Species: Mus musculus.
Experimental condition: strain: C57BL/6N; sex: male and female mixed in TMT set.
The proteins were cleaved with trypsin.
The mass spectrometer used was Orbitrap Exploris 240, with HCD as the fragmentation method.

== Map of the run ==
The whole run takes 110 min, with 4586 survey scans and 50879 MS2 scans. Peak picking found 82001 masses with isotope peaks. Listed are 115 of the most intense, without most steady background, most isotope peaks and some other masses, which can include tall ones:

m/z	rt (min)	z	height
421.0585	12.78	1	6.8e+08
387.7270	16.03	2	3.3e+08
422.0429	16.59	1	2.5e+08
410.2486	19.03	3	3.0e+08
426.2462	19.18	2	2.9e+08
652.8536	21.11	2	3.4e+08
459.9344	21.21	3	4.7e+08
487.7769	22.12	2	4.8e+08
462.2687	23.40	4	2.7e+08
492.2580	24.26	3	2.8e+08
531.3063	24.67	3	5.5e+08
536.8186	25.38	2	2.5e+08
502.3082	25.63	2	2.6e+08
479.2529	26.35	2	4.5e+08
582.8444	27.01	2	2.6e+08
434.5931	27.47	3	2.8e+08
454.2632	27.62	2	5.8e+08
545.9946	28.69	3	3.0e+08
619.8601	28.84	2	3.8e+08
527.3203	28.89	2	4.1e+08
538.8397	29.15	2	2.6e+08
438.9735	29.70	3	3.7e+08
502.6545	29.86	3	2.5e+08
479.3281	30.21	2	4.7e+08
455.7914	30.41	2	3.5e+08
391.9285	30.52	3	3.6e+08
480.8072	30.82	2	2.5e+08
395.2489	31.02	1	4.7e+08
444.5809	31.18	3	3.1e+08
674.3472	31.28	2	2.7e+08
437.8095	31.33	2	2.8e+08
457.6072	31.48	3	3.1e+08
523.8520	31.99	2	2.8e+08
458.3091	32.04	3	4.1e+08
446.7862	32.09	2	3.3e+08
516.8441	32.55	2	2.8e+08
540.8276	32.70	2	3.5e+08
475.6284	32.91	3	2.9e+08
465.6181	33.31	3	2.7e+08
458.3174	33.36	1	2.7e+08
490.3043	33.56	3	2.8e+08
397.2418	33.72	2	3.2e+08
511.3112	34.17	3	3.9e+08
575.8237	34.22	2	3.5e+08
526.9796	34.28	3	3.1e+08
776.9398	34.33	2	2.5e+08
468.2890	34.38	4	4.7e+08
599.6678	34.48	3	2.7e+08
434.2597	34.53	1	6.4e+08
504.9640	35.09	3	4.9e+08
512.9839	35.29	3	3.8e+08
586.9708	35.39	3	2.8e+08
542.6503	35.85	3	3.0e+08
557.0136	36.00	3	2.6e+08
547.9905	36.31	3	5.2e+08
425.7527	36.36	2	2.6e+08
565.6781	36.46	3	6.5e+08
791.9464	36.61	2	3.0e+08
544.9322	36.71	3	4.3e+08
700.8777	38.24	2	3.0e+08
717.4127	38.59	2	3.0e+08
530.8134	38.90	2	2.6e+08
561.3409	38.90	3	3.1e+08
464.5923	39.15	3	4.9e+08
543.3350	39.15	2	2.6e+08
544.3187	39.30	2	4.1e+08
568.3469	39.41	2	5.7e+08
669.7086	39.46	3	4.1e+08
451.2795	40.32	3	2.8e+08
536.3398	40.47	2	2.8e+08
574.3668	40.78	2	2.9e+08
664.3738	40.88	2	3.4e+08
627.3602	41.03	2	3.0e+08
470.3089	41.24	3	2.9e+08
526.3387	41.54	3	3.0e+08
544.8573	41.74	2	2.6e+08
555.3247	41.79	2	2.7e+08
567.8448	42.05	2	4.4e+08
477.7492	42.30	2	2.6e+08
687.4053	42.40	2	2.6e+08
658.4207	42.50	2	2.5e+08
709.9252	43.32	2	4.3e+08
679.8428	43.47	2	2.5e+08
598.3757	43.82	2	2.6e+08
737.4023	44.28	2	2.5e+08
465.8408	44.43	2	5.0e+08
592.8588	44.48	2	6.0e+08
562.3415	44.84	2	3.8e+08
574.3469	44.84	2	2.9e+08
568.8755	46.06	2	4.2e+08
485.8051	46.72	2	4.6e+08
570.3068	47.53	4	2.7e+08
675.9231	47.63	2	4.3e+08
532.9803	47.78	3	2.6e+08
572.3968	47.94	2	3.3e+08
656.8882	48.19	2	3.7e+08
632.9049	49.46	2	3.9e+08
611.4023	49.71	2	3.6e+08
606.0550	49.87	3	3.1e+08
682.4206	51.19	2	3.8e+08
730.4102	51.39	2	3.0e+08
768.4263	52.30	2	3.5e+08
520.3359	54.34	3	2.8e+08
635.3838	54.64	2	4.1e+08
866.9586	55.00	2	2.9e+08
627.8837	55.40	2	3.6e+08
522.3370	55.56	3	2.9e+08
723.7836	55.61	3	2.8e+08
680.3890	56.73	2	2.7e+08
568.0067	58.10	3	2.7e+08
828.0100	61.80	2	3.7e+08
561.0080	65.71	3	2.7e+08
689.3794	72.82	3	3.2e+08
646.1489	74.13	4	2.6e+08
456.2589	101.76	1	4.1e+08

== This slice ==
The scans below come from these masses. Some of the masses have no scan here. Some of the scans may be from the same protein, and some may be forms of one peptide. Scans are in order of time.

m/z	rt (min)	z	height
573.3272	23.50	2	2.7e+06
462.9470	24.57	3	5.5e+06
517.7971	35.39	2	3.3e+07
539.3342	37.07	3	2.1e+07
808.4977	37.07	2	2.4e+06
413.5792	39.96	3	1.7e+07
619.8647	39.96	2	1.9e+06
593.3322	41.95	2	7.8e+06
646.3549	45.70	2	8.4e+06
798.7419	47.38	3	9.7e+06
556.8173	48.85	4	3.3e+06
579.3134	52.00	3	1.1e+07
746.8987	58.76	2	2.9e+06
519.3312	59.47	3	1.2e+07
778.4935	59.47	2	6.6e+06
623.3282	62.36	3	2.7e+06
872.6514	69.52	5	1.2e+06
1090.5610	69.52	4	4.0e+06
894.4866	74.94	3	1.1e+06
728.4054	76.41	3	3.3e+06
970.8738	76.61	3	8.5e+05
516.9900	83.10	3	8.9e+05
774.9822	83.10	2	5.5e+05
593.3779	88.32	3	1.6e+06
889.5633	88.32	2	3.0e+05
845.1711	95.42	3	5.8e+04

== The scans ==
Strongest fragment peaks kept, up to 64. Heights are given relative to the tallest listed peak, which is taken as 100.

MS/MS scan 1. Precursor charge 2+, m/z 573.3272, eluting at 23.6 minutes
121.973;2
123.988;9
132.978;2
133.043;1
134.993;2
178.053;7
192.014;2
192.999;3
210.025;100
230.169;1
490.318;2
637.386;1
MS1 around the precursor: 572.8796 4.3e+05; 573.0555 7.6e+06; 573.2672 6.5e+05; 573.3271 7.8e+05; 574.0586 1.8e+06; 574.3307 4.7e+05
Assigned peaks:
- 230.169: cleaved tag
Interpretation: [+229.1629]-DAVIQNTR
ID confidence: possible
From: Long-chain fatty acid transport protein 5 (Slc27a5, Q4LDG0), if the peptide is right

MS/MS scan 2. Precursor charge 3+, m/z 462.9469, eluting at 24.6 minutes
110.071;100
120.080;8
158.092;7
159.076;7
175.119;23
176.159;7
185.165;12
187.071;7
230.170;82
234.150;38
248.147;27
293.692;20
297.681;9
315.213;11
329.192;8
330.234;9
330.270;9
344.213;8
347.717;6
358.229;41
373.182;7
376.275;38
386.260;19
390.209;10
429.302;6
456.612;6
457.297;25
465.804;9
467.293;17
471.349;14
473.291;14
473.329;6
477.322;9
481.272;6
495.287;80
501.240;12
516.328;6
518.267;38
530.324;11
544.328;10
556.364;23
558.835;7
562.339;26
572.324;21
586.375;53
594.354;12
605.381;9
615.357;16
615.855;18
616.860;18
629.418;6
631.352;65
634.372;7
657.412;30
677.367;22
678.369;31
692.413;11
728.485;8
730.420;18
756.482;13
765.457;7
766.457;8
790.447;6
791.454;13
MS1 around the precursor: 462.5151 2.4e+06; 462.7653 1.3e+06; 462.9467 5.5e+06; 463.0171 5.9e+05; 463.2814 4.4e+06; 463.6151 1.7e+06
Assigned peaks:
- 175.119: y1
- 390.209: y3
- 518.267: y4
- 631.352: y5
- 730.420: y6
- 471.349: b2
- 586.375: b3
- 293.692: b3^2+
- 657.412: b4
- 756.482: b5
- 158.092: y1-NH3
- 373.182: y3-NH3
- 501.240: y4-NH3
- 629.418: a4
- 728.485: a5
- 544.328: internal K[+229.1629]DA
- 230.170: cleaved tag
Interpretation: LK[+229.1629]DAVIQNTR
ID confidence: confident
From: Long-chain fatty acid transport protein 5 (Slc27a5, Q4LDG0)

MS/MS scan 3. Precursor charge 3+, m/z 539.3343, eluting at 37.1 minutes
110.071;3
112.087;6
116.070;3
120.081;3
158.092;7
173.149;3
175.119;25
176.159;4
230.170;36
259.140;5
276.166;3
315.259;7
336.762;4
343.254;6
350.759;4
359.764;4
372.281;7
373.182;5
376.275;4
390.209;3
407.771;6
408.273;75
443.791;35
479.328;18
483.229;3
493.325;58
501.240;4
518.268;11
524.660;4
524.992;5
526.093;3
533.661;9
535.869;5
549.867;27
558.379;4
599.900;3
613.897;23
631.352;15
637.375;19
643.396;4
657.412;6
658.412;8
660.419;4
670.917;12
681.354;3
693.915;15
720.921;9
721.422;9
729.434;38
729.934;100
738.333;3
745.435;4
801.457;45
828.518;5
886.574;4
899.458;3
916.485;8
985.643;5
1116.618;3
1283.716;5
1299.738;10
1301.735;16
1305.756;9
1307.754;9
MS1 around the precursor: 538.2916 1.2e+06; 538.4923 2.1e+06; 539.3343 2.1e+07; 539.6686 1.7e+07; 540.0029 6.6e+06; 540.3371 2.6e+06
Compared with scan 2, the neutral mass is about 229.16 Da heavier. Recurring here: that scan's y1, y3, y4 and y5. Moved by the same mass, divided by the ion's charge: that scan's b3^2+ to 408.273, b4 to 886.574, b5 to 985.643.
Assigned peaks:
- 175.119: y1
- 276.166: y2
- 390.209: y3
- 518.268: y4
- 631.352: y5
- 801.457: y7
- 916.485: y8
- 637.375: y9^2+
- 343.254: b1
- 350.759: b2^2+
- 408.273: b3^2+
- 886.574: b4
- 443.791: b4^2+
- 985.643: b5
- 493.325: b5^2+
- 549.867: b6^2+
- 613.897: b7^2+
- 670.917: b8^2+
- 158.092: y1-NH3
- 259.140: y2-NH3
- 373.182: y3-NH3
- 501.240: y4-NH3
- 899.458: y8-NH3
- 315.259: a1
- 533.661: precursor-NH3^3+
- 643.396: internal K[+229.1629]DAV
- 112.087: Imm-R-NH3
- 230.170: cleaved tag
Interpretation: [+229.1629]-LK[+229.1629]DAVIQNTR
ID confidence: confident
From: Long-chain fatty acid transport protein 5 (Slc27a5, Q4LDG0)

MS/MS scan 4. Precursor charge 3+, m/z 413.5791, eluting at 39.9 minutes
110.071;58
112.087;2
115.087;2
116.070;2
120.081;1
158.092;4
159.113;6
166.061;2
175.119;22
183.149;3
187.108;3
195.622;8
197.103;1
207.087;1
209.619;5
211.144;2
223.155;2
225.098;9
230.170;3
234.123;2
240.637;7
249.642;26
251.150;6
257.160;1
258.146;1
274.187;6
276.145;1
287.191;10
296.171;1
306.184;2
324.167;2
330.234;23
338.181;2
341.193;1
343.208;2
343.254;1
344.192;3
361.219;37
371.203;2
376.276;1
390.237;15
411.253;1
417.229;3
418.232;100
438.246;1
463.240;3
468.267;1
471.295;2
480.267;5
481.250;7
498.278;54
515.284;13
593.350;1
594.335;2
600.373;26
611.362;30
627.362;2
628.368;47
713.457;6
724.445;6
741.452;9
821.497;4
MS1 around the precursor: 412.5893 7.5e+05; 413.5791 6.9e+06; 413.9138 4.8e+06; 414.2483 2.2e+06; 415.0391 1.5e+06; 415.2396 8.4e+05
Assigned peaks:
- 175.119: y1
- 274.187: y2
- 361.219: y3
- 498.278: y4
- 249.642: y4^2+
- 611.362: y5
- 306.184: y5^2+
- 724.445: y6
- 821.497: y7
- 411.253: y7^2+
- 287.191: b1
- 418.232: b2
- 515.284: b3
- 628.368: b4
- 741.452: b5
- 158.092: y1-NH3
- 257.160: y2-NH3
- 343.208: y3-H2O
- 344.192: y3-NH3
- 480.267: y4-H2O
- 481.250: y4-NH3
- 240.637: y4-H2O^2+
- 593.350: y5-H2O
- 594.335: y5-NH3
- 390.237: a2
- 600.373: a4
- 713.457: a5
- 159.113: internal SV-CO
- 183.149: internal PL-CO
- 187.108: internal SV
- 197.103: internal HS-CO
- 207.087: internal HS-H2O
- 211.144: internal PL
- 223.155: internal LH-CO
- 225.098: internal HS
- 251.150: internal LH
- 324.167: internal HSV
- 338.181: internal LHS
- 110.071: Imm-H
- 112.087: Imm-R-NH3
- 230.170: cleaved tag
Interpretation: [+229.1629]-GMPLLHSVR
ID confidence: confident
From: Long-chain fatty acid transport protein 5 (Slc27a5, Q4LDG0)

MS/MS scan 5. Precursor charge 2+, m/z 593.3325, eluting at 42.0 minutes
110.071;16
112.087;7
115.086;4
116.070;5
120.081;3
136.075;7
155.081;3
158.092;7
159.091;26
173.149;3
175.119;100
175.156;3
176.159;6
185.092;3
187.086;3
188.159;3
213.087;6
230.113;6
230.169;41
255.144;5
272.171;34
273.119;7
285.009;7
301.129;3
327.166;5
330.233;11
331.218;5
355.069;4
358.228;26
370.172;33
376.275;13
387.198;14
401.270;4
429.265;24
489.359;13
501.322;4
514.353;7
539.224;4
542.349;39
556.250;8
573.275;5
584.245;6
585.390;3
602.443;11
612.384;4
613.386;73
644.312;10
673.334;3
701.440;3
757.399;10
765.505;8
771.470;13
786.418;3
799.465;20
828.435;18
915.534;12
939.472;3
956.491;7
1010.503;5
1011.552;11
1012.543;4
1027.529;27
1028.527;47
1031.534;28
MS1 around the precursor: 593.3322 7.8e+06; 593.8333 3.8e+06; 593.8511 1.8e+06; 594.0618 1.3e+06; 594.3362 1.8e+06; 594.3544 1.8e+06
Assigned peaks:
- 175.119: y1
- 387.198: y3
- 573.275: y4
- 644.312: y5
- 757.399: y6
- 828.435: y7
- 358.228: b1
- 429.265: b2
- 542.349: b3
- 613.386: b4
- 799.465: b5
- 1011.552: b7
- 158.092: y1-NH3
- 273.119: y2-NH3
- 370.172: y3-NH3
- 556.250: y4-NH3
- 330.233: a1
- 401.270: a2
- 514.353: a3
- 585.390: a4
- 771.470: a5
- 185.092: internal PD-CO
- 213.087: internal PD
- 112.087: Imm-R-NH3
- 159.091: Imm-W
- 230.169: cleaved tag
Interpretation: [+229.1629]-QALAWPDR
ID confidence: confident
From: Long-chain fatty acid transport protein 5 (Slc27a5, Q4LDG0)

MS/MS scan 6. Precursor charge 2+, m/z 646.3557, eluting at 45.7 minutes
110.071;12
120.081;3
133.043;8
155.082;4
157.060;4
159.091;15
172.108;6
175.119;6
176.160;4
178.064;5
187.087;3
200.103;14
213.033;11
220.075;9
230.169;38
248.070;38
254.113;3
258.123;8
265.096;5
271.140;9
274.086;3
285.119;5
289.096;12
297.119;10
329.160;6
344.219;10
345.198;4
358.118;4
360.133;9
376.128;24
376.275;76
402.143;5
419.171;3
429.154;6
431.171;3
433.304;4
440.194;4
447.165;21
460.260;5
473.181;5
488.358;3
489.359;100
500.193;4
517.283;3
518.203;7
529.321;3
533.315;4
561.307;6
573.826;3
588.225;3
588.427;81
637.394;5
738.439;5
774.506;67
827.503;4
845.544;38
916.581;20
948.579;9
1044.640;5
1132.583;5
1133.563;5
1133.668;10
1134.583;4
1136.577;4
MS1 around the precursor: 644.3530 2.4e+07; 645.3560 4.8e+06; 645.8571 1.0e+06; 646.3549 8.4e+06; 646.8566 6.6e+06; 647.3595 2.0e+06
Assigned peaks:
- 376.275: y1
- 489.359: y2
- 588.427: y3
- 774.506: y4
- 845.544: y5
- 916.581: y6
- 1044.640: y7
- 248.070: b2
- 376.128: b3
- 447.165: b4
- 518.203: b5
- 358.118: b3-H2O
- 429.154: b4-H2O
- 500.193: b5-H2O
- 220.075: a2
- 419.171: a4
- 172.108: internal QA-CO
- 200.103: internal QA
- 258.123: internal AW
- 271.140: internal QAA
- 289.096: internal C[+57.0215]Q
- 329.160: internal AAW
- 360.133: internal C[+57.0215]QA
- 431.171: internal C[+57.0215]QAA
- 133.043: Imm-C(cam)
- 159.091: Imm-W
- 230.169: cleaved tag
Interpretation: SC[+57.0215]QAAWVLK[+229.1629]
ID confidence: confident
From: Long-chain fatty acid transport protein 5 (Slc27a5, Q4LDG0)

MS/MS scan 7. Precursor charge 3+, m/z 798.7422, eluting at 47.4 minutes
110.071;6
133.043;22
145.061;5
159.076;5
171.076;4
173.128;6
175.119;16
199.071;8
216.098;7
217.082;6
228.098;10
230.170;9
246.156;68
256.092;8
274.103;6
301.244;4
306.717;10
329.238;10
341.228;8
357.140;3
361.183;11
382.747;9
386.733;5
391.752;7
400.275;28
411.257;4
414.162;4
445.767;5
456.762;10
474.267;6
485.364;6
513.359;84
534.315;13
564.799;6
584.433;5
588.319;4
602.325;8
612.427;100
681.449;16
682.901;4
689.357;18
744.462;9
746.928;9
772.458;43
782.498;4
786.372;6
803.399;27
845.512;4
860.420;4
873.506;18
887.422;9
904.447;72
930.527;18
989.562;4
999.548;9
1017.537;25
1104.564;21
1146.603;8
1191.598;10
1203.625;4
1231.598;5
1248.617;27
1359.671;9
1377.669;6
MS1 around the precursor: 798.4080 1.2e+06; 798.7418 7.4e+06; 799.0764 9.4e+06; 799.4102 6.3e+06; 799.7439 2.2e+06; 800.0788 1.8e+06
Assigned peaks:
- 175.119: y1
- 246.156: y2
- 361.183: y3
- 474.267: y4
- 602.325: y5
- 689.357: y6
- 803.399: y7
- 904.447: y8
- 1017.537: y9
- 1104.564: y10
- 1191.598: y11
- 1248.617: y12
- 329.238: b1
- 400.275: b2
- 513.359: b3
- 612.427: b4
- 772.458: b5
- 873.506: b6
- 930.527: b7
- 1146.603: b9
- 1203.625: b10
- 786.372: y7-NH3
- 887.422: y8-NH3
- 1231.598: y12-NH3
- 999.548: b8-H2O
- 1359.671: b12-H2O
- 301.244: a1
- 485.364: a3
- 584.433: a4
- 744.462: a5
- 845.512: a6
- 145.061: internal GS
- 159.076: internal TG
- 199.071: internal SE-H2O
- 216.098: internal TN
- 217.082: internal SE
- 256.092: internal GSE-H2O
- 274.103: internal GSE
- 133.043: Imm-C(cam)
- 230.170: cleaved tag
Interpretation: [+229.1629]-VALVC[+57.0215]TGSEGSSITNSQLDAR
ID confidence: confident
From: Long-chain fatty acid transport protein 5 (Slc27a5, Q4LDG0)

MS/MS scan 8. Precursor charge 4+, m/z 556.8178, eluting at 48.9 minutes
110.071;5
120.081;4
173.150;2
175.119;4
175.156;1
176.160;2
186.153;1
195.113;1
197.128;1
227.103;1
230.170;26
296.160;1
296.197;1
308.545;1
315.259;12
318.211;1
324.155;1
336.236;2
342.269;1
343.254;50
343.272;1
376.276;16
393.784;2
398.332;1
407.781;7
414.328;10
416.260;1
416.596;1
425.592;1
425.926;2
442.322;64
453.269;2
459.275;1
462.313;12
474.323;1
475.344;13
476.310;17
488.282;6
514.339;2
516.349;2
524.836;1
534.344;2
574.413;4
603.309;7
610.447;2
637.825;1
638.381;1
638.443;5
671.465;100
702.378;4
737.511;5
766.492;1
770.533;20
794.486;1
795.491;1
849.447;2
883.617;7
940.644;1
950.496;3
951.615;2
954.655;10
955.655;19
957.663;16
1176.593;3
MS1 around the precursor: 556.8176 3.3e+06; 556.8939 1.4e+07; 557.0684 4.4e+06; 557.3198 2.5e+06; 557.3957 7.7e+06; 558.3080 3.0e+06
Assigned peaks:
- 175.119: y1
- 488.282: y4
- 603.309: y5
- 702.378: y6
- 849.447: y7
- 950.496: y8
- 1176.593: y10
- 343.254: b1
- 407.781: b3^2+
- 951.615: b4
- 476.310: b4^2+
- 524.836: b5^2+
- 425.592: b7^3+
- 459.275: b8^3+
- 315.259: a1
- 324.155: internal PPE
- 110.071: Imm-H
- 120.081: Imm-F
- 230.170: cleaved tag
Interpretation: [+229.1629]-LNK[+229.1629]HPPETFVDALER
ID confidence: confident
From: Long-chain fatty acid transport protein 5 (Slc27a5, Q4LDG0)

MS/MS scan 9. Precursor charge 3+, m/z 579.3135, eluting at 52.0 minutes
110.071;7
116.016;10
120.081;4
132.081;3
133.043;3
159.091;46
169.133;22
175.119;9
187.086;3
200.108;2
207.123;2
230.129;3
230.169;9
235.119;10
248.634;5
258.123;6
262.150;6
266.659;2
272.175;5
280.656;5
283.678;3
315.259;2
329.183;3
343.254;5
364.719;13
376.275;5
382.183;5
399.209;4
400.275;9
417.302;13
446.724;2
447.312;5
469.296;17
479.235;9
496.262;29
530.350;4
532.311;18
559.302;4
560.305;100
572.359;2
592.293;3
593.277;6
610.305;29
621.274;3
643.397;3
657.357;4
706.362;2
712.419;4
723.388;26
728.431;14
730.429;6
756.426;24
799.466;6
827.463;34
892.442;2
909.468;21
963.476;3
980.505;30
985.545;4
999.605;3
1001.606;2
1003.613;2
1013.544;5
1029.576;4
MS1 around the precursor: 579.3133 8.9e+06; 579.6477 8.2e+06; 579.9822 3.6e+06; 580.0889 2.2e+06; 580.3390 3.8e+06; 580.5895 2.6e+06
Assigned peaks:
- 175.119: y1
- 262.150: y2
- 399.209: y3
- 200.108: y3^2+
- 496.262: y4
- 248.634: y4^2+
- 610.305: y5
- 723.388: y6
- 909.468: y7
- 980.505: y8
- 343.254: b1
- 400.275: b2
- 560.305: b3
- 657.357: b4
- 756.426: b5
- 827.463: b6
- 1013.544: b7
- 382.183: y3-NH3
- 479.235: y4-NH3
- 592.293: y5-H2O
- 593.277: y5-NH3
- 706.362: y6-NH3
- 892.442: y7-NH3
- 446.724: y7-NH3^2+
- 963.476: y8-NH3
- 315.259: a1
- 532.311: a3
- 728.431: a5
- 799.466: a6
- 985.545: a7
- 207.123: internal PH-CO
- 230.129: internal AW-CO
- 235.119: internal PH
- 258.123: internal AW
- 110.071: Imm-H
- 133.043: Imm-C(cam)
- 159.091: Imm-W
- 230.169: cleaved tag
Interpretation: [+229.1629]-LGC[+57.0215]PVAWINPHSR
ID confidence: confident
From: Long-chain fatty acid transport protein 5 (Slc27a5, Q4LDG0)

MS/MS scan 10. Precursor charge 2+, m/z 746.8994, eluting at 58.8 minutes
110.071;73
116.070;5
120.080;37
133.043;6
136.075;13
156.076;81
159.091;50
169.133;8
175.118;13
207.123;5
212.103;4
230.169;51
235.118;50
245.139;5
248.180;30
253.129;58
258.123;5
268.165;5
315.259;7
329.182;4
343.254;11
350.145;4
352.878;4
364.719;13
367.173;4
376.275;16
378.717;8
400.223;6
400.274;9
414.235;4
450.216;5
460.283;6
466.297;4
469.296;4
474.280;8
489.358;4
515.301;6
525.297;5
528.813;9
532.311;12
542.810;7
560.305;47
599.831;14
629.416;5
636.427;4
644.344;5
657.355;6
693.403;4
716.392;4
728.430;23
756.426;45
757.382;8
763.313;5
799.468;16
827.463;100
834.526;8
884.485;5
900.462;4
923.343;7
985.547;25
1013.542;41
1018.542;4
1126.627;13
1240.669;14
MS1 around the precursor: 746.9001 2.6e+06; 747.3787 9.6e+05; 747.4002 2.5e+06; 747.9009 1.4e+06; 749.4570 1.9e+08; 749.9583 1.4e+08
Compared with scan 9, the neutral mass is about 243.13 Da lighter. Recurring here: that scan's b1, b2, b3, b4, b5, b6 and b7. Shifted by that mass: that scan's y3 to 156.076 (y1 here), y4 to 253.129 (y2 here), y5 to 367.173 (y3 here).
Assigned peaks:
- 156.076: y1
- 253.129: y2
- 367.173: y3
- 343.254: b1
- 400.274: b2
- 560.305: b3
- 657.355: b4
- 756.426: b5
- 827.463: b6
- 1013.542: b7
- 1126.627: b8
- 1240.669: b9
- 235.118: y2-H2O
- 350.145: y3-NH3
- 315.259: a1
- 532.311: a3
- 728.430: a5
- 799.468: a6
- 985.547: a7
- 212.103: internal NP
- 258.123: internal AW
- 268.165: internal PVA
- 110.071: Imm-H
- 133.043: Imm-C(cam)
- 159.091: Imm-W
- 230.169: cleaved tag
Interpretation: [+229.1629]-LGC[+57.0215]PVAWINPH
ID confidence: confident
From: Long-chain fatty acid transport protein 5 (Slc27a5, Q4LDG0)

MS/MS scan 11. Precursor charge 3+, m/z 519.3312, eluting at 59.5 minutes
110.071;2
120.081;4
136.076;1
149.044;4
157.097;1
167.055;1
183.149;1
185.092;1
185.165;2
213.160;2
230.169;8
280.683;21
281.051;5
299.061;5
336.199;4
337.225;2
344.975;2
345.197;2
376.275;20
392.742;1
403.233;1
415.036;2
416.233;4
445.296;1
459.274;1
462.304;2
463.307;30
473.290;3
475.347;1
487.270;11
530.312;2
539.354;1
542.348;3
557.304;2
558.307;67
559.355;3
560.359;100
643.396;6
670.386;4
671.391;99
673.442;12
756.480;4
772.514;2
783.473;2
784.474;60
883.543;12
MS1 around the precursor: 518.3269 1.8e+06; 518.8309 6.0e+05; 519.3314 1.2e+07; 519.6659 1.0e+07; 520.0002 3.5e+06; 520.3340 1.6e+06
Assigned peaks:
- 376.275: y1
- 463.307: y2
- 560.359: y3
- 280.683: y3^2+
- 673.442: y4
- 337.225: y4^2+
- 772.514: y5
- 345.197: b1
- 416.233: b2
- 487.270: b3
- 558.307: b4
- 671.391: b5
- 784.474: b6
- 883.543: b7
- 445.296: y2-H2O
- 542.348: y3-H2O
- 459.274: a3
- 530.312: a4
- 643.396: a5
- 756.480: a6
- 157.097: internal PS-CO
- 185.092: internal PS
- 185.165: internal LV-CO
- 213.160: internal LV
- 230.169: cleaved tag
Interpretation: [+229.1629]-DAAAILVLPSK[+229.1629]
ID confidence: confident
From: Long-chain fatty acid transport protein 5 (Slc27a5, Q4LDG0)

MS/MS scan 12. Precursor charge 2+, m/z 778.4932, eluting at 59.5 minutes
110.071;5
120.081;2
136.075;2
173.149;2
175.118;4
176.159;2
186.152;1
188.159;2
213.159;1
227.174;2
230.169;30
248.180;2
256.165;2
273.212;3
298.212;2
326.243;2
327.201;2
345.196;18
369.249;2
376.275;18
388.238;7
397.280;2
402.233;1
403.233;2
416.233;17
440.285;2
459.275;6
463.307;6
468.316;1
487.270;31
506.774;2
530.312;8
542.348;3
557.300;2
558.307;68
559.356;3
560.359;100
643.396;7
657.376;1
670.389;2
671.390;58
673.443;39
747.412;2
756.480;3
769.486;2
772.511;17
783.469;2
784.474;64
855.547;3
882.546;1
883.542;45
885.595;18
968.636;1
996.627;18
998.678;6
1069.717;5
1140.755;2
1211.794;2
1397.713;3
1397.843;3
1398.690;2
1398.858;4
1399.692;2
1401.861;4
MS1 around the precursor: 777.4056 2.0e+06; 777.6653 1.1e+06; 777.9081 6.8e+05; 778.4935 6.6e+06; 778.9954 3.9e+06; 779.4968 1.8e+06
The same neutral mass as scan 11, in a different charge state and at about the same time. Recurring here: scan 11's b5, b6, b7, y1, y2, y3, y4 and y5.
Assigned peaks:
- 376.275: y1
- 463.307: y2
- 560.359: y3
- 673.443: y4
- 772.511: y5
- 885.595: y6
- 998.678: y7
- 1069.717: y8
- 1140.755: y9
- 1211.794: y10
- 345.196: b1
- 416.233: b2
- 487.270: b3
- 558.307: b4
- 671.390: b5
- 784.474: b6
- 883.542: b7
- 996.627: b8
- 542.348: y3-H2O
- 388.238: a2
- 459.275: a3
- 530.312: a4
- 643.396: a5
- 756.480: a6
- 855.547: a7
- 968.636: a8
- 769.486: precursor-H2O^2+
- 213.159: internal LV
- 227.174: internal IL
- 256.165: internal AAI
- 298.212: internal AIL
- 326.243: internal ILV
- 327.201: internal AAAI
- 369.249: internal AAIL
- 397.280: internal AILV
- 230.169: cleaved tag
Interpretation: [+229.1629]-DAAAILVLPSK[+229.1629]
ID confidence: confident
From: Long-chain fatty acid transport protein 5 (Slc27a5, Q4LDG0)

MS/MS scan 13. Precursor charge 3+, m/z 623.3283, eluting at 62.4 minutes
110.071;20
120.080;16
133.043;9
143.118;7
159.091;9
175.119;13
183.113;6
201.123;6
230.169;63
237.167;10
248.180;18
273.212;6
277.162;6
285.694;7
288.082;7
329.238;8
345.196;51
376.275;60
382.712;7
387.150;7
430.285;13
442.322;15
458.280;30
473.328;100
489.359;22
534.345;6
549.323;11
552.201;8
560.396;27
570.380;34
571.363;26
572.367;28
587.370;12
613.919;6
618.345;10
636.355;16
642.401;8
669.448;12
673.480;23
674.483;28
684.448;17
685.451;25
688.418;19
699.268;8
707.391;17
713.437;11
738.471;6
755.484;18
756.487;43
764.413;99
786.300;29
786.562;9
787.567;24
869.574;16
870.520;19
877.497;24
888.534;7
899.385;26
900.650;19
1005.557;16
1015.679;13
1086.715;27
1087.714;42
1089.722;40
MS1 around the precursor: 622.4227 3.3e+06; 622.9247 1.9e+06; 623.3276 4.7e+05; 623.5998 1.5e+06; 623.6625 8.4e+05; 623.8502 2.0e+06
Assigned peaks:
- 175.119: y1
- 552.201: y4
- 699.268: y5
- 786.300: y6
- 899.385: y7
- 329.238: b1
- 442.322: b2
- 570.380: b3
- 669.448: b4
- 756.487: b5
- 870.520: b6
- 738.471: b5-H2O
- 120.080: Imm-F
- 133.043: Imm-C(cam)
- 230.169: cleaved tag
Interpretation: [+229.1629]-VIQVSNVLSFC[+57.0215]GC[+57.0215]R
ID confidence: confident
From: Long-chain fatty acid transport protein 5 (Slc27a5, Q4LDG0)
Another precursor seems to contribute: [+229.1629]-DIILALK[+229.1629] (2+), giving y1 376.275, b2 458.280, y2 489.359, y3 560.396, b3 571.363, y4 673.480, b4 684.448, b5 755.484, y5 786.562

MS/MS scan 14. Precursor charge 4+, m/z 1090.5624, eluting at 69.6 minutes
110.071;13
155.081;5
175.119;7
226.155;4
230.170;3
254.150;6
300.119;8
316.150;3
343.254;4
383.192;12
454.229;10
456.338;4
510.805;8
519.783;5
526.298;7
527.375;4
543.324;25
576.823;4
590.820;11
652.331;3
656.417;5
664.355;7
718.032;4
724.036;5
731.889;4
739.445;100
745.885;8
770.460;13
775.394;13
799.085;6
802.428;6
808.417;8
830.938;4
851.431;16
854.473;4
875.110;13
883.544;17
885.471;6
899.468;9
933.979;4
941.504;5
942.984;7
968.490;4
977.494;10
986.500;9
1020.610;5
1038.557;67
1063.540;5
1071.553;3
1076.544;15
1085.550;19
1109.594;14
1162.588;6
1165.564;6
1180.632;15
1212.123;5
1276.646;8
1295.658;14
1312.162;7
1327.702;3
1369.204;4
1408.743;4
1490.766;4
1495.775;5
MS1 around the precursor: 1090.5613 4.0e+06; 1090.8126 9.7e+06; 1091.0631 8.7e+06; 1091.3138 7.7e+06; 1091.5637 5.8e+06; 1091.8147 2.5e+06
Assigned peaks:
- 175.119: y1
- 543.324: y5
- 739.445: y7
- 854.473: y8
- 941.504: y9
- 1038.557: y10
- 519.783: y10^2+
- 1109.594: y11
- 1295.658: y13
- 1408.743: y14
- 1495.775: y15
- 343.254: b1
- 456.338: b2
- 527.375: b3
- 656.417: b4
- 770.460: b5
- 883.544: b6
- 1020.610: b7
- 510.805: b7^2+
- 1180.632: b8
- 590.820: b8^2+
- 1327.702: b9
- 664.355: b9^2+
- 1490.766: b10
- 745.885: b10^2+
- 802.428: b11^2+
- 830.938: b12^2+
- 899.468: b13^2+
- 942.984: b14^2+
- 986.500: b15^2+
- 1085.550: b17^2+
- 724.036: b17^3+
- 1162.588: b19^2+
- 775.394: b19^3+
- 1212.123: b20^2+
- 808.417: b20^3+
- 1276.646: b21^2+
- 851.431: b21^3+
- 1312.162: b22^2+
- 875.110: b22^3+
- 526.298: y5-NH3
- 933.979: b14-H2O^2+
- 977.494: b15-H2O^2+
- 1076.544: b17-H2O^2+
- 155.081: internal PG
- 254.150: internal PGV
- 300.119: internal PSD
- 316.150: internal SLD
- 383.192: internal SPTP
- 454.229: internal PGVEA
- 110.071: Imm-H
- 230.170: cleaved tag
Interpretation: [+229.1629]-LLAENIHC[+57.0215]FYLGHSSPTPGVEALGASLDAAPSDPVPASLR
ID confidence: confident
From: Long-chain fatty acid transport protein 5 (Slc27a5, Q4LDG0)

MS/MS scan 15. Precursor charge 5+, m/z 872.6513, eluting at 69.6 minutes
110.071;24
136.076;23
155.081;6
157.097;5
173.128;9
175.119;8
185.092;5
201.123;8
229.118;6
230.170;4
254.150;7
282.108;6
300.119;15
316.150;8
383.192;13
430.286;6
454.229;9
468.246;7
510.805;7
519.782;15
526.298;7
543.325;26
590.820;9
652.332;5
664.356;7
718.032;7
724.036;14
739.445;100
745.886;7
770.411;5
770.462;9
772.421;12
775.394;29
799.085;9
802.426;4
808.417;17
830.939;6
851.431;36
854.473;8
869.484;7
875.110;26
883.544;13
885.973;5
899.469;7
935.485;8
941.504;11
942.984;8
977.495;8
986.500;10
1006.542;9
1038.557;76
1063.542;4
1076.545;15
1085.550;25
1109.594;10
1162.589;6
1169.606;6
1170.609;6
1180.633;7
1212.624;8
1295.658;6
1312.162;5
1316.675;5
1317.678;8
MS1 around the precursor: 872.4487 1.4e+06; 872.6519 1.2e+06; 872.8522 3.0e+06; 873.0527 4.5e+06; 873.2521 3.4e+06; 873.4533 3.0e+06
Same neutral mass as scan 14, in a different charge state and at about the same time. The peaks in common include that scan's y5, y7, y8, y9, y10, y10^2+, y11 and y13.
Assigned peaks:
- 175.119: y1
- 543.325: y5
- 739.445: y7
- 854.473: y8
- 941.504: y9
- 1038.557: y10
- 519.782: y10^2+
- 1109.594: y11
- 1295.658: y13
- 770.462: b5
- 883.544: b6
- 510.805: b7^2+
- 1180.633: b8
- 590.820: b8^2+
- 664.356: b9^2+
- 745.886: b10^2+
- 802.426: b11^2+
- 830.939: b12^2+
- 899.469: b13^2+
- 942.984: b14^2+
- 986.500: b15^2+
- 1085.550: b17^2+
- 724.036: b17^3+
- 1162.589: b19^2+
- 775.394: b19^3+
- 808.417: b20^3+
- 851.431: b21^3+
- 1312.162: b22^2+
- 875.110: b22^3+
- 526.298: y5-NH3
- 977.495: b15-H2O^2+
- 1076.545: b17-H2O^2+
- 155.081: internal PG
- 157.097: internal GV
- 173.128: internal SL-CO
- 185.092: internal SP
- 201.123: internal SL
- 229.118: internal VE
- 254.150: internal PGV
- 282.108: internal PSD-H2O
- 300.119: internal PSD
- 316.150: internal SLD
- 383.192: internal SPTP
- 454.229: internal PGVEA
- 110.071: Imm-H
- 136.076: Imm-Y
- 230.170: cleaved tag
Interpretation: [+229.1629]-LLAENIHC[+57.0215]FYLGHSSPTPGVEALGASLDAAPSDPVPASLR
ID confidence: confident
From: Long-chain fatty acid transport protein 5 (Slc27a5, Q4LDG0)
Another precursor seems to contribute: [+229.1629]-SLPMNYYTVFYHVQEQLPR (3+), giving b2 430.286, y6 770.411, b5 772.421, y7 869.484, b6 935.485, y8 1006.542, y9 1169.606, y10 1316.675

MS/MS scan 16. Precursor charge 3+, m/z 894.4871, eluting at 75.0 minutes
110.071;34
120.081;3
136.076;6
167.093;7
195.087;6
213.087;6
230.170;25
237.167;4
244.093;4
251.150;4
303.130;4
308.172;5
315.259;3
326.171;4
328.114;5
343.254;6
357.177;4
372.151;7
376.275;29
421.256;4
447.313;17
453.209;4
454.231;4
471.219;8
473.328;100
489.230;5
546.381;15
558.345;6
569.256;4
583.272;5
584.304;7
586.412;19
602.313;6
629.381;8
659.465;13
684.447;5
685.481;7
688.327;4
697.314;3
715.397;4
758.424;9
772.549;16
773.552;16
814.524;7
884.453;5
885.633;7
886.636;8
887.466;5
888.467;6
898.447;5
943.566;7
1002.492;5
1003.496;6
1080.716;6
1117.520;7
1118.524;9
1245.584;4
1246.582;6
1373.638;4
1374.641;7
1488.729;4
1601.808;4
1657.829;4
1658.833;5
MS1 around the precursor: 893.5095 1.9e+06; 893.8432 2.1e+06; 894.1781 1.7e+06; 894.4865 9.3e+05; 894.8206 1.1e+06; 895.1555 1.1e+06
Assigned peaks:
- 376.275: y1
- 473.328: y2
- 237.167: y2^2+
- 586.412: y3
- 685.481: y4
- 814.524: y5
- 943.566: y6
- 303.130: b4
- 489.230: b6
- 602.313: b7
- 715.397: b8
- 372.151: b5-H2O
- 471.219: b6-H2O
- 584.304: b7-H2O
- 326.171: internal PDL
- 328.114: internal DPD
- 357.177: internal DLQ
- 454.231: internal PDLQ
- 583.272: internal PDLQE
- 697.314: internal PDLQEN
- 230.170: cleaved tag
Interpretation: SSGASVLIVDPDLQENLEEVLPK[+229.1629]
ID confidence: probable
From: Long-chain fatty acid transport protein 5 (Slc27a5, Q4LDG0)

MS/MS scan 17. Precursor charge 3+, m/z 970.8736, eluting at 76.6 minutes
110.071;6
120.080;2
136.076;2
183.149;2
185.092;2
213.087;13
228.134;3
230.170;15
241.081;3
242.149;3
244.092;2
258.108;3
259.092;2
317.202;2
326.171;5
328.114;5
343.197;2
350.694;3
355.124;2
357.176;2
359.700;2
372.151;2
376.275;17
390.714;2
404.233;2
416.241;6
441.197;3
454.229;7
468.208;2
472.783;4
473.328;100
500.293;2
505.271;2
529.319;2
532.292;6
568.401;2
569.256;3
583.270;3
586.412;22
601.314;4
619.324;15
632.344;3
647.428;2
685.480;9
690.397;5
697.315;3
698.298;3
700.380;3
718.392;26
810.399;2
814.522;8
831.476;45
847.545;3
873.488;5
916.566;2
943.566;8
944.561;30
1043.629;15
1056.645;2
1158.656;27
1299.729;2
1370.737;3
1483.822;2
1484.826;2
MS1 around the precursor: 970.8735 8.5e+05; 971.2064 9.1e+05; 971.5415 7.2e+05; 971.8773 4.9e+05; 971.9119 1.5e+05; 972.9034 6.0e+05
Relative to scan 16, this peptide measures about 229.16 Da heavier. The peaks in common include scan 16's y1, y2, y3, y4, y5 and y6. Shifted by that mass: that scan's b4 to 532.292, b6 to 718.392, b7 to 831.476, b8 to 944.561.
Assigned peaks:
- 376.275: y1
- 473.328: y2
- 586.412: y3
- 685.480: y4
- 814.522: y5
- 943.566: y6
- 1056.645: y7
- 1299.729: y9
- 317.202: b1
- 404.233: b2
- 532.292: b4
- 619.324: b5
- 718.392: b6
- 831.476: b7
- 944.561: b8
- 1043.629: b9
- 1158.656: b10
- 1370.737: b12
- 1483.822: b13
- 568.401: y3-H2O
- 601.314: b5-H2O
- 700.380: b6-H2O
- 690.397: a6
- 916.566: a8
- 185.092: internal DP-CO
- 213.087: internal DP
- 228.134: internal NL
- 241.081: internal EE-H2O
- 242.149: internal LQ
- 244.092: internal EN
- 258.108: internal QE
- 259.092: internal EE
- 326.171: internal PDL
- 328.114: internal DPD
- 357.176: internal DLQ
- 372.151: internal QEN
- 441.197: internal DPDL
- 454.229: internal PDLQ
- 583.270: internal PDLQE
- 697.315: internal PDLQEN
- 230.170: cleaved tag
- 1484.826: b13 iso1
Interpretation: [+229.1629]-SSGASVLIVDPDLQENLEEVLPK[+229.1629]
ID confidence: confident
From: Long-chain fatty acid transport protein 5 (Slc27a5, Q4LDG0)

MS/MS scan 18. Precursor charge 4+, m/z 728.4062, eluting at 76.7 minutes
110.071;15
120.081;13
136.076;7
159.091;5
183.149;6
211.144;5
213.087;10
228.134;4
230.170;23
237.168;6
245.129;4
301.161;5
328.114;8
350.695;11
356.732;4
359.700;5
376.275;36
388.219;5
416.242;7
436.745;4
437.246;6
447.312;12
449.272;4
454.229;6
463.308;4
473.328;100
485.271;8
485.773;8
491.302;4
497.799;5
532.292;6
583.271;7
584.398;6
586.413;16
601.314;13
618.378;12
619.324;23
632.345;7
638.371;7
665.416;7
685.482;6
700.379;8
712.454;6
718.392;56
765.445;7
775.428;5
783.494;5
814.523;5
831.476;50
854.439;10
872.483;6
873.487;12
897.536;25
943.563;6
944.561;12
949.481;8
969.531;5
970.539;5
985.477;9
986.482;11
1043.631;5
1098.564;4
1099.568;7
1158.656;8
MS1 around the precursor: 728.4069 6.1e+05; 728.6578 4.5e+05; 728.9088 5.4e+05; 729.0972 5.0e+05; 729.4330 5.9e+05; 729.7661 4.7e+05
Same neutral mass as scan 17, at another charge and at about the same time. The peaks in common include that scan's b9, b10, y1, y2, y3, y4, y5 and y6.
Assigned peaks:
- 376.275: y1
- 473.328: y2
- 237.168: y2^2+
- 586.413: y3
- 685.482: y4
- 814.523: y5
- 943.563: y6
- 532.292: b4
- 619.324: b5
- 718.392: b6
- 831.476: b7
- 944.561: b8
- 1043.631: b9
- 1158.656: b10
- 601.314: b5-H2O
- 700.379: b6-H2O
- 183.149: internal LP-CO
- 211.144: internal LP
- 213.087: internal DP
- 228.134: internal NL
- 328.114: internal DPD
- 454.229: internal PDLQ
- 583.271: internal PDLQE
- 230.170: cleaved tag
Interpretation: [+229.1629]-SSGASVLIVDPDLQENLEEVLPK[+229.1629]
ID confidence: confident
From: Long-chain fatty acid transport protein 5 (Slc27a5, Q4LDG0)

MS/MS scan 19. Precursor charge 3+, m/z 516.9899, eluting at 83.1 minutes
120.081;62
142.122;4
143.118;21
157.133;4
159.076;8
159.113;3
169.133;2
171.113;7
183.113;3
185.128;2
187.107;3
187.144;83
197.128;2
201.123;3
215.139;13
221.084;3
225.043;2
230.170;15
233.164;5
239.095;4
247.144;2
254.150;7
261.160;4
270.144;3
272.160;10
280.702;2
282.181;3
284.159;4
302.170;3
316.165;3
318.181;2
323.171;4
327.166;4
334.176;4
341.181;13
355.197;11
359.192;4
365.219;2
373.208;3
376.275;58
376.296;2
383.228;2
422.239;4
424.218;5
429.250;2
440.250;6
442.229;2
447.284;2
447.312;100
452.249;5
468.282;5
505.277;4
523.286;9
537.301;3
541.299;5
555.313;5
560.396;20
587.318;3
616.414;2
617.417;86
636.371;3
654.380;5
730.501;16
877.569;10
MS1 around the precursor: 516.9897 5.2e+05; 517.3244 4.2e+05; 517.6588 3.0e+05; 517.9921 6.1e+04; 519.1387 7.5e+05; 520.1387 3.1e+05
Assigned peaks:
- 376.275: y1
- 447.312: y2
- 560.396: y3
- 280.702: y3^2+
- 617.417: y4
- 730.501: y5
- 877.569: y6
- 215.139: b2
- 302.170: b3
- 373.208: b4
- 197.128: b2-H2O
- 284.159: b3-H2O
- 355.197: b4-H2O
- 468.282: b5-H2O
- 555.313: b6-H2O
- 654.380: b7-H2O
- 187.144: a2
- 143.118: internal LG-CO
- 157.133: internal AL-CO
- 159.076: internal SA
- 159.113: internal SV-CO
- 171.113: internal LG
- 183.113: internal IS-H2O
- 185.128: internal AL
- 187.107: internal SV
- 201.123: internal IS
- 233.164: internal FL-CO
- 247.144: internal VF
- 254.150: internal ISA-H2O
- 261.160: internal FL
- 272.160: internal ISA
- 316.165: internal SVF-H2O
- 318.181: internal FLG
- 334.176: internal SVF
- 359.192: internal SALS
- 120.081: Imm-F
- 230.170: cleaved tag
Interpretation: TISALSVFLGLAK[+229.1629]
ID confidence: confident
From: Long-chain fatty acid transport protein 5 (Slc27a5, Q4LDG0)

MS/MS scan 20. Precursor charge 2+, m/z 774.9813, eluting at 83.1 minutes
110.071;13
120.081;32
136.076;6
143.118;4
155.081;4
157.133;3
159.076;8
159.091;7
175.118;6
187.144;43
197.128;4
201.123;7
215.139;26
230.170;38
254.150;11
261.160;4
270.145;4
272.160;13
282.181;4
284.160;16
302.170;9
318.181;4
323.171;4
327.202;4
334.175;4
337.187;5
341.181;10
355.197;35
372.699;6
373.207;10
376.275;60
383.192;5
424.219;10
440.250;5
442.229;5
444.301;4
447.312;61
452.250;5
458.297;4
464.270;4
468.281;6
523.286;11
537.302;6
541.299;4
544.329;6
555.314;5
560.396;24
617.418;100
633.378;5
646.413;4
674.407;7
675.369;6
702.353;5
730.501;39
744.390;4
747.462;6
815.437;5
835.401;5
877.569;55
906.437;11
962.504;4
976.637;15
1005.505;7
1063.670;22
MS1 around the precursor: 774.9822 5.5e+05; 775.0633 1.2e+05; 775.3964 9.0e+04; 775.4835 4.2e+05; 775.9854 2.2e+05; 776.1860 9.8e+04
The same neutral mass as scan 19, at another charge and at about the same time. The peaks in common include scan 19's b3, b4, y1, y2, y3, y4, y5 and y6.
Assigned peaks:
- 376.275: y1
- 447.312: y2
- 560.396: y3
- 617.418: y4
- 730.501: y5
- 877.569: y6
- 976.637: y7
- 1063.670: y8
- 215.139: b2
- 302.170: b3
- 373.207: b4
- 197.128: b2-H2O
- 284.160: b3-H2O
- 355.197: b4-H2O
- 468.281: b5-H2O
- 555.314: b6-H2O
- 187.144: a2
- 159.076: internal SA
- 201.123: internal IS
- 254.150: internal ISA-H2O
- 261.160: internal FL
- 272.160: internal ISA
- 318.181: internal FLG
- 334.175: internal SVF
- 120.081: Imm-F
- 230.170: cleaved tag
Interpretation: TISALSVFLGLAK[+229.1629]
ID confidence: confident
From: Long-chain fatty acid transport protein 5 (Slc27a5, Q4LDG0)

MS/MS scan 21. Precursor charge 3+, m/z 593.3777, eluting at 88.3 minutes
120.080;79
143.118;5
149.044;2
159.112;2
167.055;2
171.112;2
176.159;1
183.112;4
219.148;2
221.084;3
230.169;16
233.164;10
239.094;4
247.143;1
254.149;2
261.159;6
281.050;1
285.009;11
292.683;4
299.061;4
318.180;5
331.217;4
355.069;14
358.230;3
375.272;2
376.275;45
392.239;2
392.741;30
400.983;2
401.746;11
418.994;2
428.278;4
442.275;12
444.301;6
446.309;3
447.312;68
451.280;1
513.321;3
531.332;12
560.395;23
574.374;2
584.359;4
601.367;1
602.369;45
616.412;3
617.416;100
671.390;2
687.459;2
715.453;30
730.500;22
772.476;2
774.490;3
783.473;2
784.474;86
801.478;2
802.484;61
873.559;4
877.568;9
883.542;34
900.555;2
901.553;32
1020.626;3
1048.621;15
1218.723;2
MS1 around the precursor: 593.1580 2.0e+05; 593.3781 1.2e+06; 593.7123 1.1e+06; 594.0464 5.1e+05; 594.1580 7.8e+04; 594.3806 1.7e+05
Against scan 20, this peptide measures about 229.16 Da heavier. The peaks in common include scan 20's y1, y2, y3, y4, y5 and y6. Moved by the same mass: scan 20's b2 to 444.301, b3 to 531.332, b4 to 602.369.
Assigned peaks:
- 376.275: y1
- 447.312: y2
- 560.395: y3
- 617.416: y4
- 730.500: y5
- 877.568: y6
- 331.217: b1
- 444.301: b2
- 531.332: b3
- 602.369: b4
- 715.453: b5
- 802.484: b6
- 901.553: b7
- 1048.621: b8
- 1218.723: b10
- 513.321: b3-H2O
- 584.359: b4-H2O
- 784.474: b6-H2O
- 883.542: b7-H2O
- 574.374: a4
- 687.459: a5
- 774.490: a6
- 873.559: a7
- 1020.626: a8
- 143.118: internal LG-CO
- 171.112: internal LG
- 219.148: internal VF-CO
- 233.164: internal FL-CO
- 247.143: internal VF
- 261.159: internal FL
- 318.180: internal FLG
- 120.080: Imm-F
- 230.169: cleaved tag
Interpretation: [+229.1629]-TISALSVFLGLAK[+229.1629]
ID confidence: confident
From: Long-chain fatty acid transport protein 5 (Slc27a5, Q4LDG0)

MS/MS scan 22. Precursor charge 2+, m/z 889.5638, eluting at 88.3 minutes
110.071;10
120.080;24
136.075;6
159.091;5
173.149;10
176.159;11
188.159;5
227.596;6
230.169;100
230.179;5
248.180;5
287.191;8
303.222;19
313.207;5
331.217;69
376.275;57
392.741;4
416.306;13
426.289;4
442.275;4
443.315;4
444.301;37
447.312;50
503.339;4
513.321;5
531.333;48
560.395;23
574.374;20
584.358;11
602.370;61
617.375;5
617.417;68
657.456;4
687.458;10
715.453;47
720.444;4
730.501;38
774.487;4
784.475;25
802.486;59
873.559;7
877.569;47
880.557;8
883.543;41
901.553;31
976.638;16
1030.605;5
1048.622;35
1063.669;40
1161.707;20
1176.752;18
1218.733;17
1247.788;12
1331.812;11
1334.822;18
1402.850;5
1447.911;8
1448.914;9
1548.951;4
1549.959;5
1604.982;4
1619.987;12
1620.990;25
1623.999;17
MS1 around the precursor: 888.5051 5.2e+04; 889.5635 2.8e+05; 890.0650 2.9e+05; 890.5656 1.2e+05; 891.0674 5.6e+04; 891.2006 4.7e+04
The same neutral mass as scan 21, in a different charge state and at about the same time. Shared peaks include that scan's b8, b10, y1, y2, y3, y4, y5 and y6.
Assigned peaks:
- 376.275: y1
- 447.312: y2
- 560.395: y3
- 617.417: y4
- 730.501: y5
- 877.569: y6
- 976.638: y7
- 1063.669: y8
- 1176.752: y9
- 1247.788: y10
- 1334.822: y11
- 1447.911: y12
- 331.217: b1
- 444.301: b2
- 531.333: b3
- 602.370: b4
- 715.453: b5
- 802.486: b6
- 901.553: b7
- 1048.622: b8
- 1161.707: b9
- 1218.733: b10
- 1331.812: b11
- 1402.850: b12
- 426.289: b2-H2O
- 513.321: b3-H2O
- 584.358: b4-H2O
- 784.475: b6-H2O
- 883.543: b7-H2O
- 1030.605: b8-H2O
- 303.222: a1
- 416.306: a2
- 503.339: a3
- 574.374: a4
- 687.458: a5
- 774.487: a6
- 873.559: a7
- 880.557: precursor-H2O^2+
- 120.080: Imm-F
- 230.169: cleaved tag
- 1448.914: y12 iso1
Interpretation: [+229.1629]-TISALSVFLGLAK[+229.1629]
ID confidence: confident
From: Long-chain fatty acid transport protein 5 (Slc27a5, Q4LDG0)

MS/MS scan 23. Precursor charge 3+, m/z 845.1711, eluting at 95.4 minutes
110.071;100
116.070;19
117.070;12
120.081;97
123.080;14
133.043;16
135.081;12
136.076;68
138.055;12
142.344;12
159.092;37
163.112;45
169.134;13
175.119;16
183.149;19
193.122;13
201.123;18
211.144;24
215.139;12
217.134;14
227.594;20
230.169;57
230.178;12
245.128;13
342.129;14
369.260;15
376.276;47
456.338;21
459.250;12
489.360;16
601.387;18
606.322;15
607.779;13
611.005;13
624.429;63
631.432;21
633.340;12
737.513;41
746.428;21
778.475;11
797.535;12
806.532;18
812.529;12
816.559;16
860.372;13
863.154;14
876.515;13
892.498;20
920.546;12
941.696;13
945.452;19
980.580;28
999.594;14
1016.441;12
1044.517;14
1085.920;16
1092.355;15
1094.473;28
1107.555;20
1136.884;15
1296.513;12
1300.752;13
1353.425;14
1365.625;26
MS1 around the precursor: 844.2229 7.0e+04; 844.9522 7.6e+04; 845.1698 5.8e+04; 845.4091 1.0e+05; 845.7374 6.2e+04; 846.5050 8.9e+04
Assigned peaks: no ion series assigned
Interpretation: unidentified

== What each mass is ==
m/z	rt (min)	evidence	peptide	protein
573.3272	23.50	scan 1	[+229.1629]-DAVIQNTR (uncertain)	Slc27a5, if the peptide is right
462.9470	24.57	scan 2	LK[+229.1629]DAVIQNTR	Slc27a5
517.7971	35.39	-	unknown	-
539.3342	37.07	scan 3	[+229.1629]-LK[+229.1629]DAVIQNTR	Slc27a5
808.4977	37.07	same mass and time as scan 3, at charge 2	[+229.1629]-LK[+229.1629]DAVIQNTR	Slc27a5
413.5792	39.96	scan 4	[+229.1629]-GMPLLHSVR	Slc27a5
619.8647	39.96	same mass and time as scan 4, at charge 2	[+229.1629]-GMPLLHSVR	Slc27a5
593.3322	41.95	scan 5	[+229.1629]-QALAWPDR	Slc27a5
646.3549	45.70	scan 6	SC[+57.0215]QAAWVLK[+229.1629]	Slc27a5
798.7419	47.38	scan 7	[+229.1629]-VALVC[+57.0215]TGSEGSSITNSQLDAR	Slc27a5
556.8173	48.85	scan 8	[+229.1629]-LNK[+229.1629]HPPETFVDALER	Slc27a5
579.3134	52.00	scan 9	[+229.1629]-LGC[+57.0215]PVAWINPHSR	Slc27a5
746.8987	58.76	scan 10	[+229.1629]-LGC[+57.0215]PVAWINPH	Slc27a5
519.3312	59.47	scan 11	[+229.1629]-DAAAILVLPSK[+229.1629]	Slc27a5
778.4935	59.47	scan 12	[+229.1629]-DAAAILVLPSK[+229.1629]	Slc27a5
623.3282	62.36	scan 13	[+229.1629]-VIQVSNVLSFC[+57.0215]GC[+57.0215]R	Slc27a5
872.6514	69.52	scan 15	[+229.1629]-LLAENIHC[+57.0215]FYLGHSSPTPGVEALGASLDAAPSDPVPASLR	Slc27a5
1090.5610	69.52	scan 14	[+229.1629]-LLAENIHC[+57.0215]FYLGHSSPTPGVEALGASLDAAPSDPVPASLR	Slc27a5
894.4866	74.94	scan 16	SSGASVLIVDPDLQENLEEVLPK[+229.1629]	Slc27a5
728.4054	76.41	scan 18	[+229.1629]-SSGASVLIVDPDLQENLEEVLPK[+229.1629]	Slc27a5
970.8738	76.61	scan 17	[+229.1629]-SSGASVLIVDPDLQENLEEVLPK[+229.1629]	Slc27a5
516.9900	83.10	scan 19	TISALSVFLGLAK[+229.1629]	Slc27a5
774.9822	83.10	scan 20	TISALSVFLGLAK[+229.1629]	Slc27a5
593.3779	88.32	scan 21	[+229.1629]-TISALSVFLGLAK[+229.1629]	Slc27a5
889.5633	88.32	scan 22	[+229.1629]-TISALSVFLGLAK[+229.1629]	Slc27a5
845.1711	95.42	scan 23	unknown	-

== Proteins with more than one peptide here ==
- Scans 2, 3, 4, 5, 6, 7, 8, 9, 10, 11, 12, 13, 14, 15, 16, 17, 18, 19, 20, 21 and 22: 13 peptides of Long-chain fatty acid transport protein 5 (Slc27a5, Q4LDG0). These scans cover residues 107-159, 162-280 and 311-324 of its 689 residues. Scan 1 may belong here too.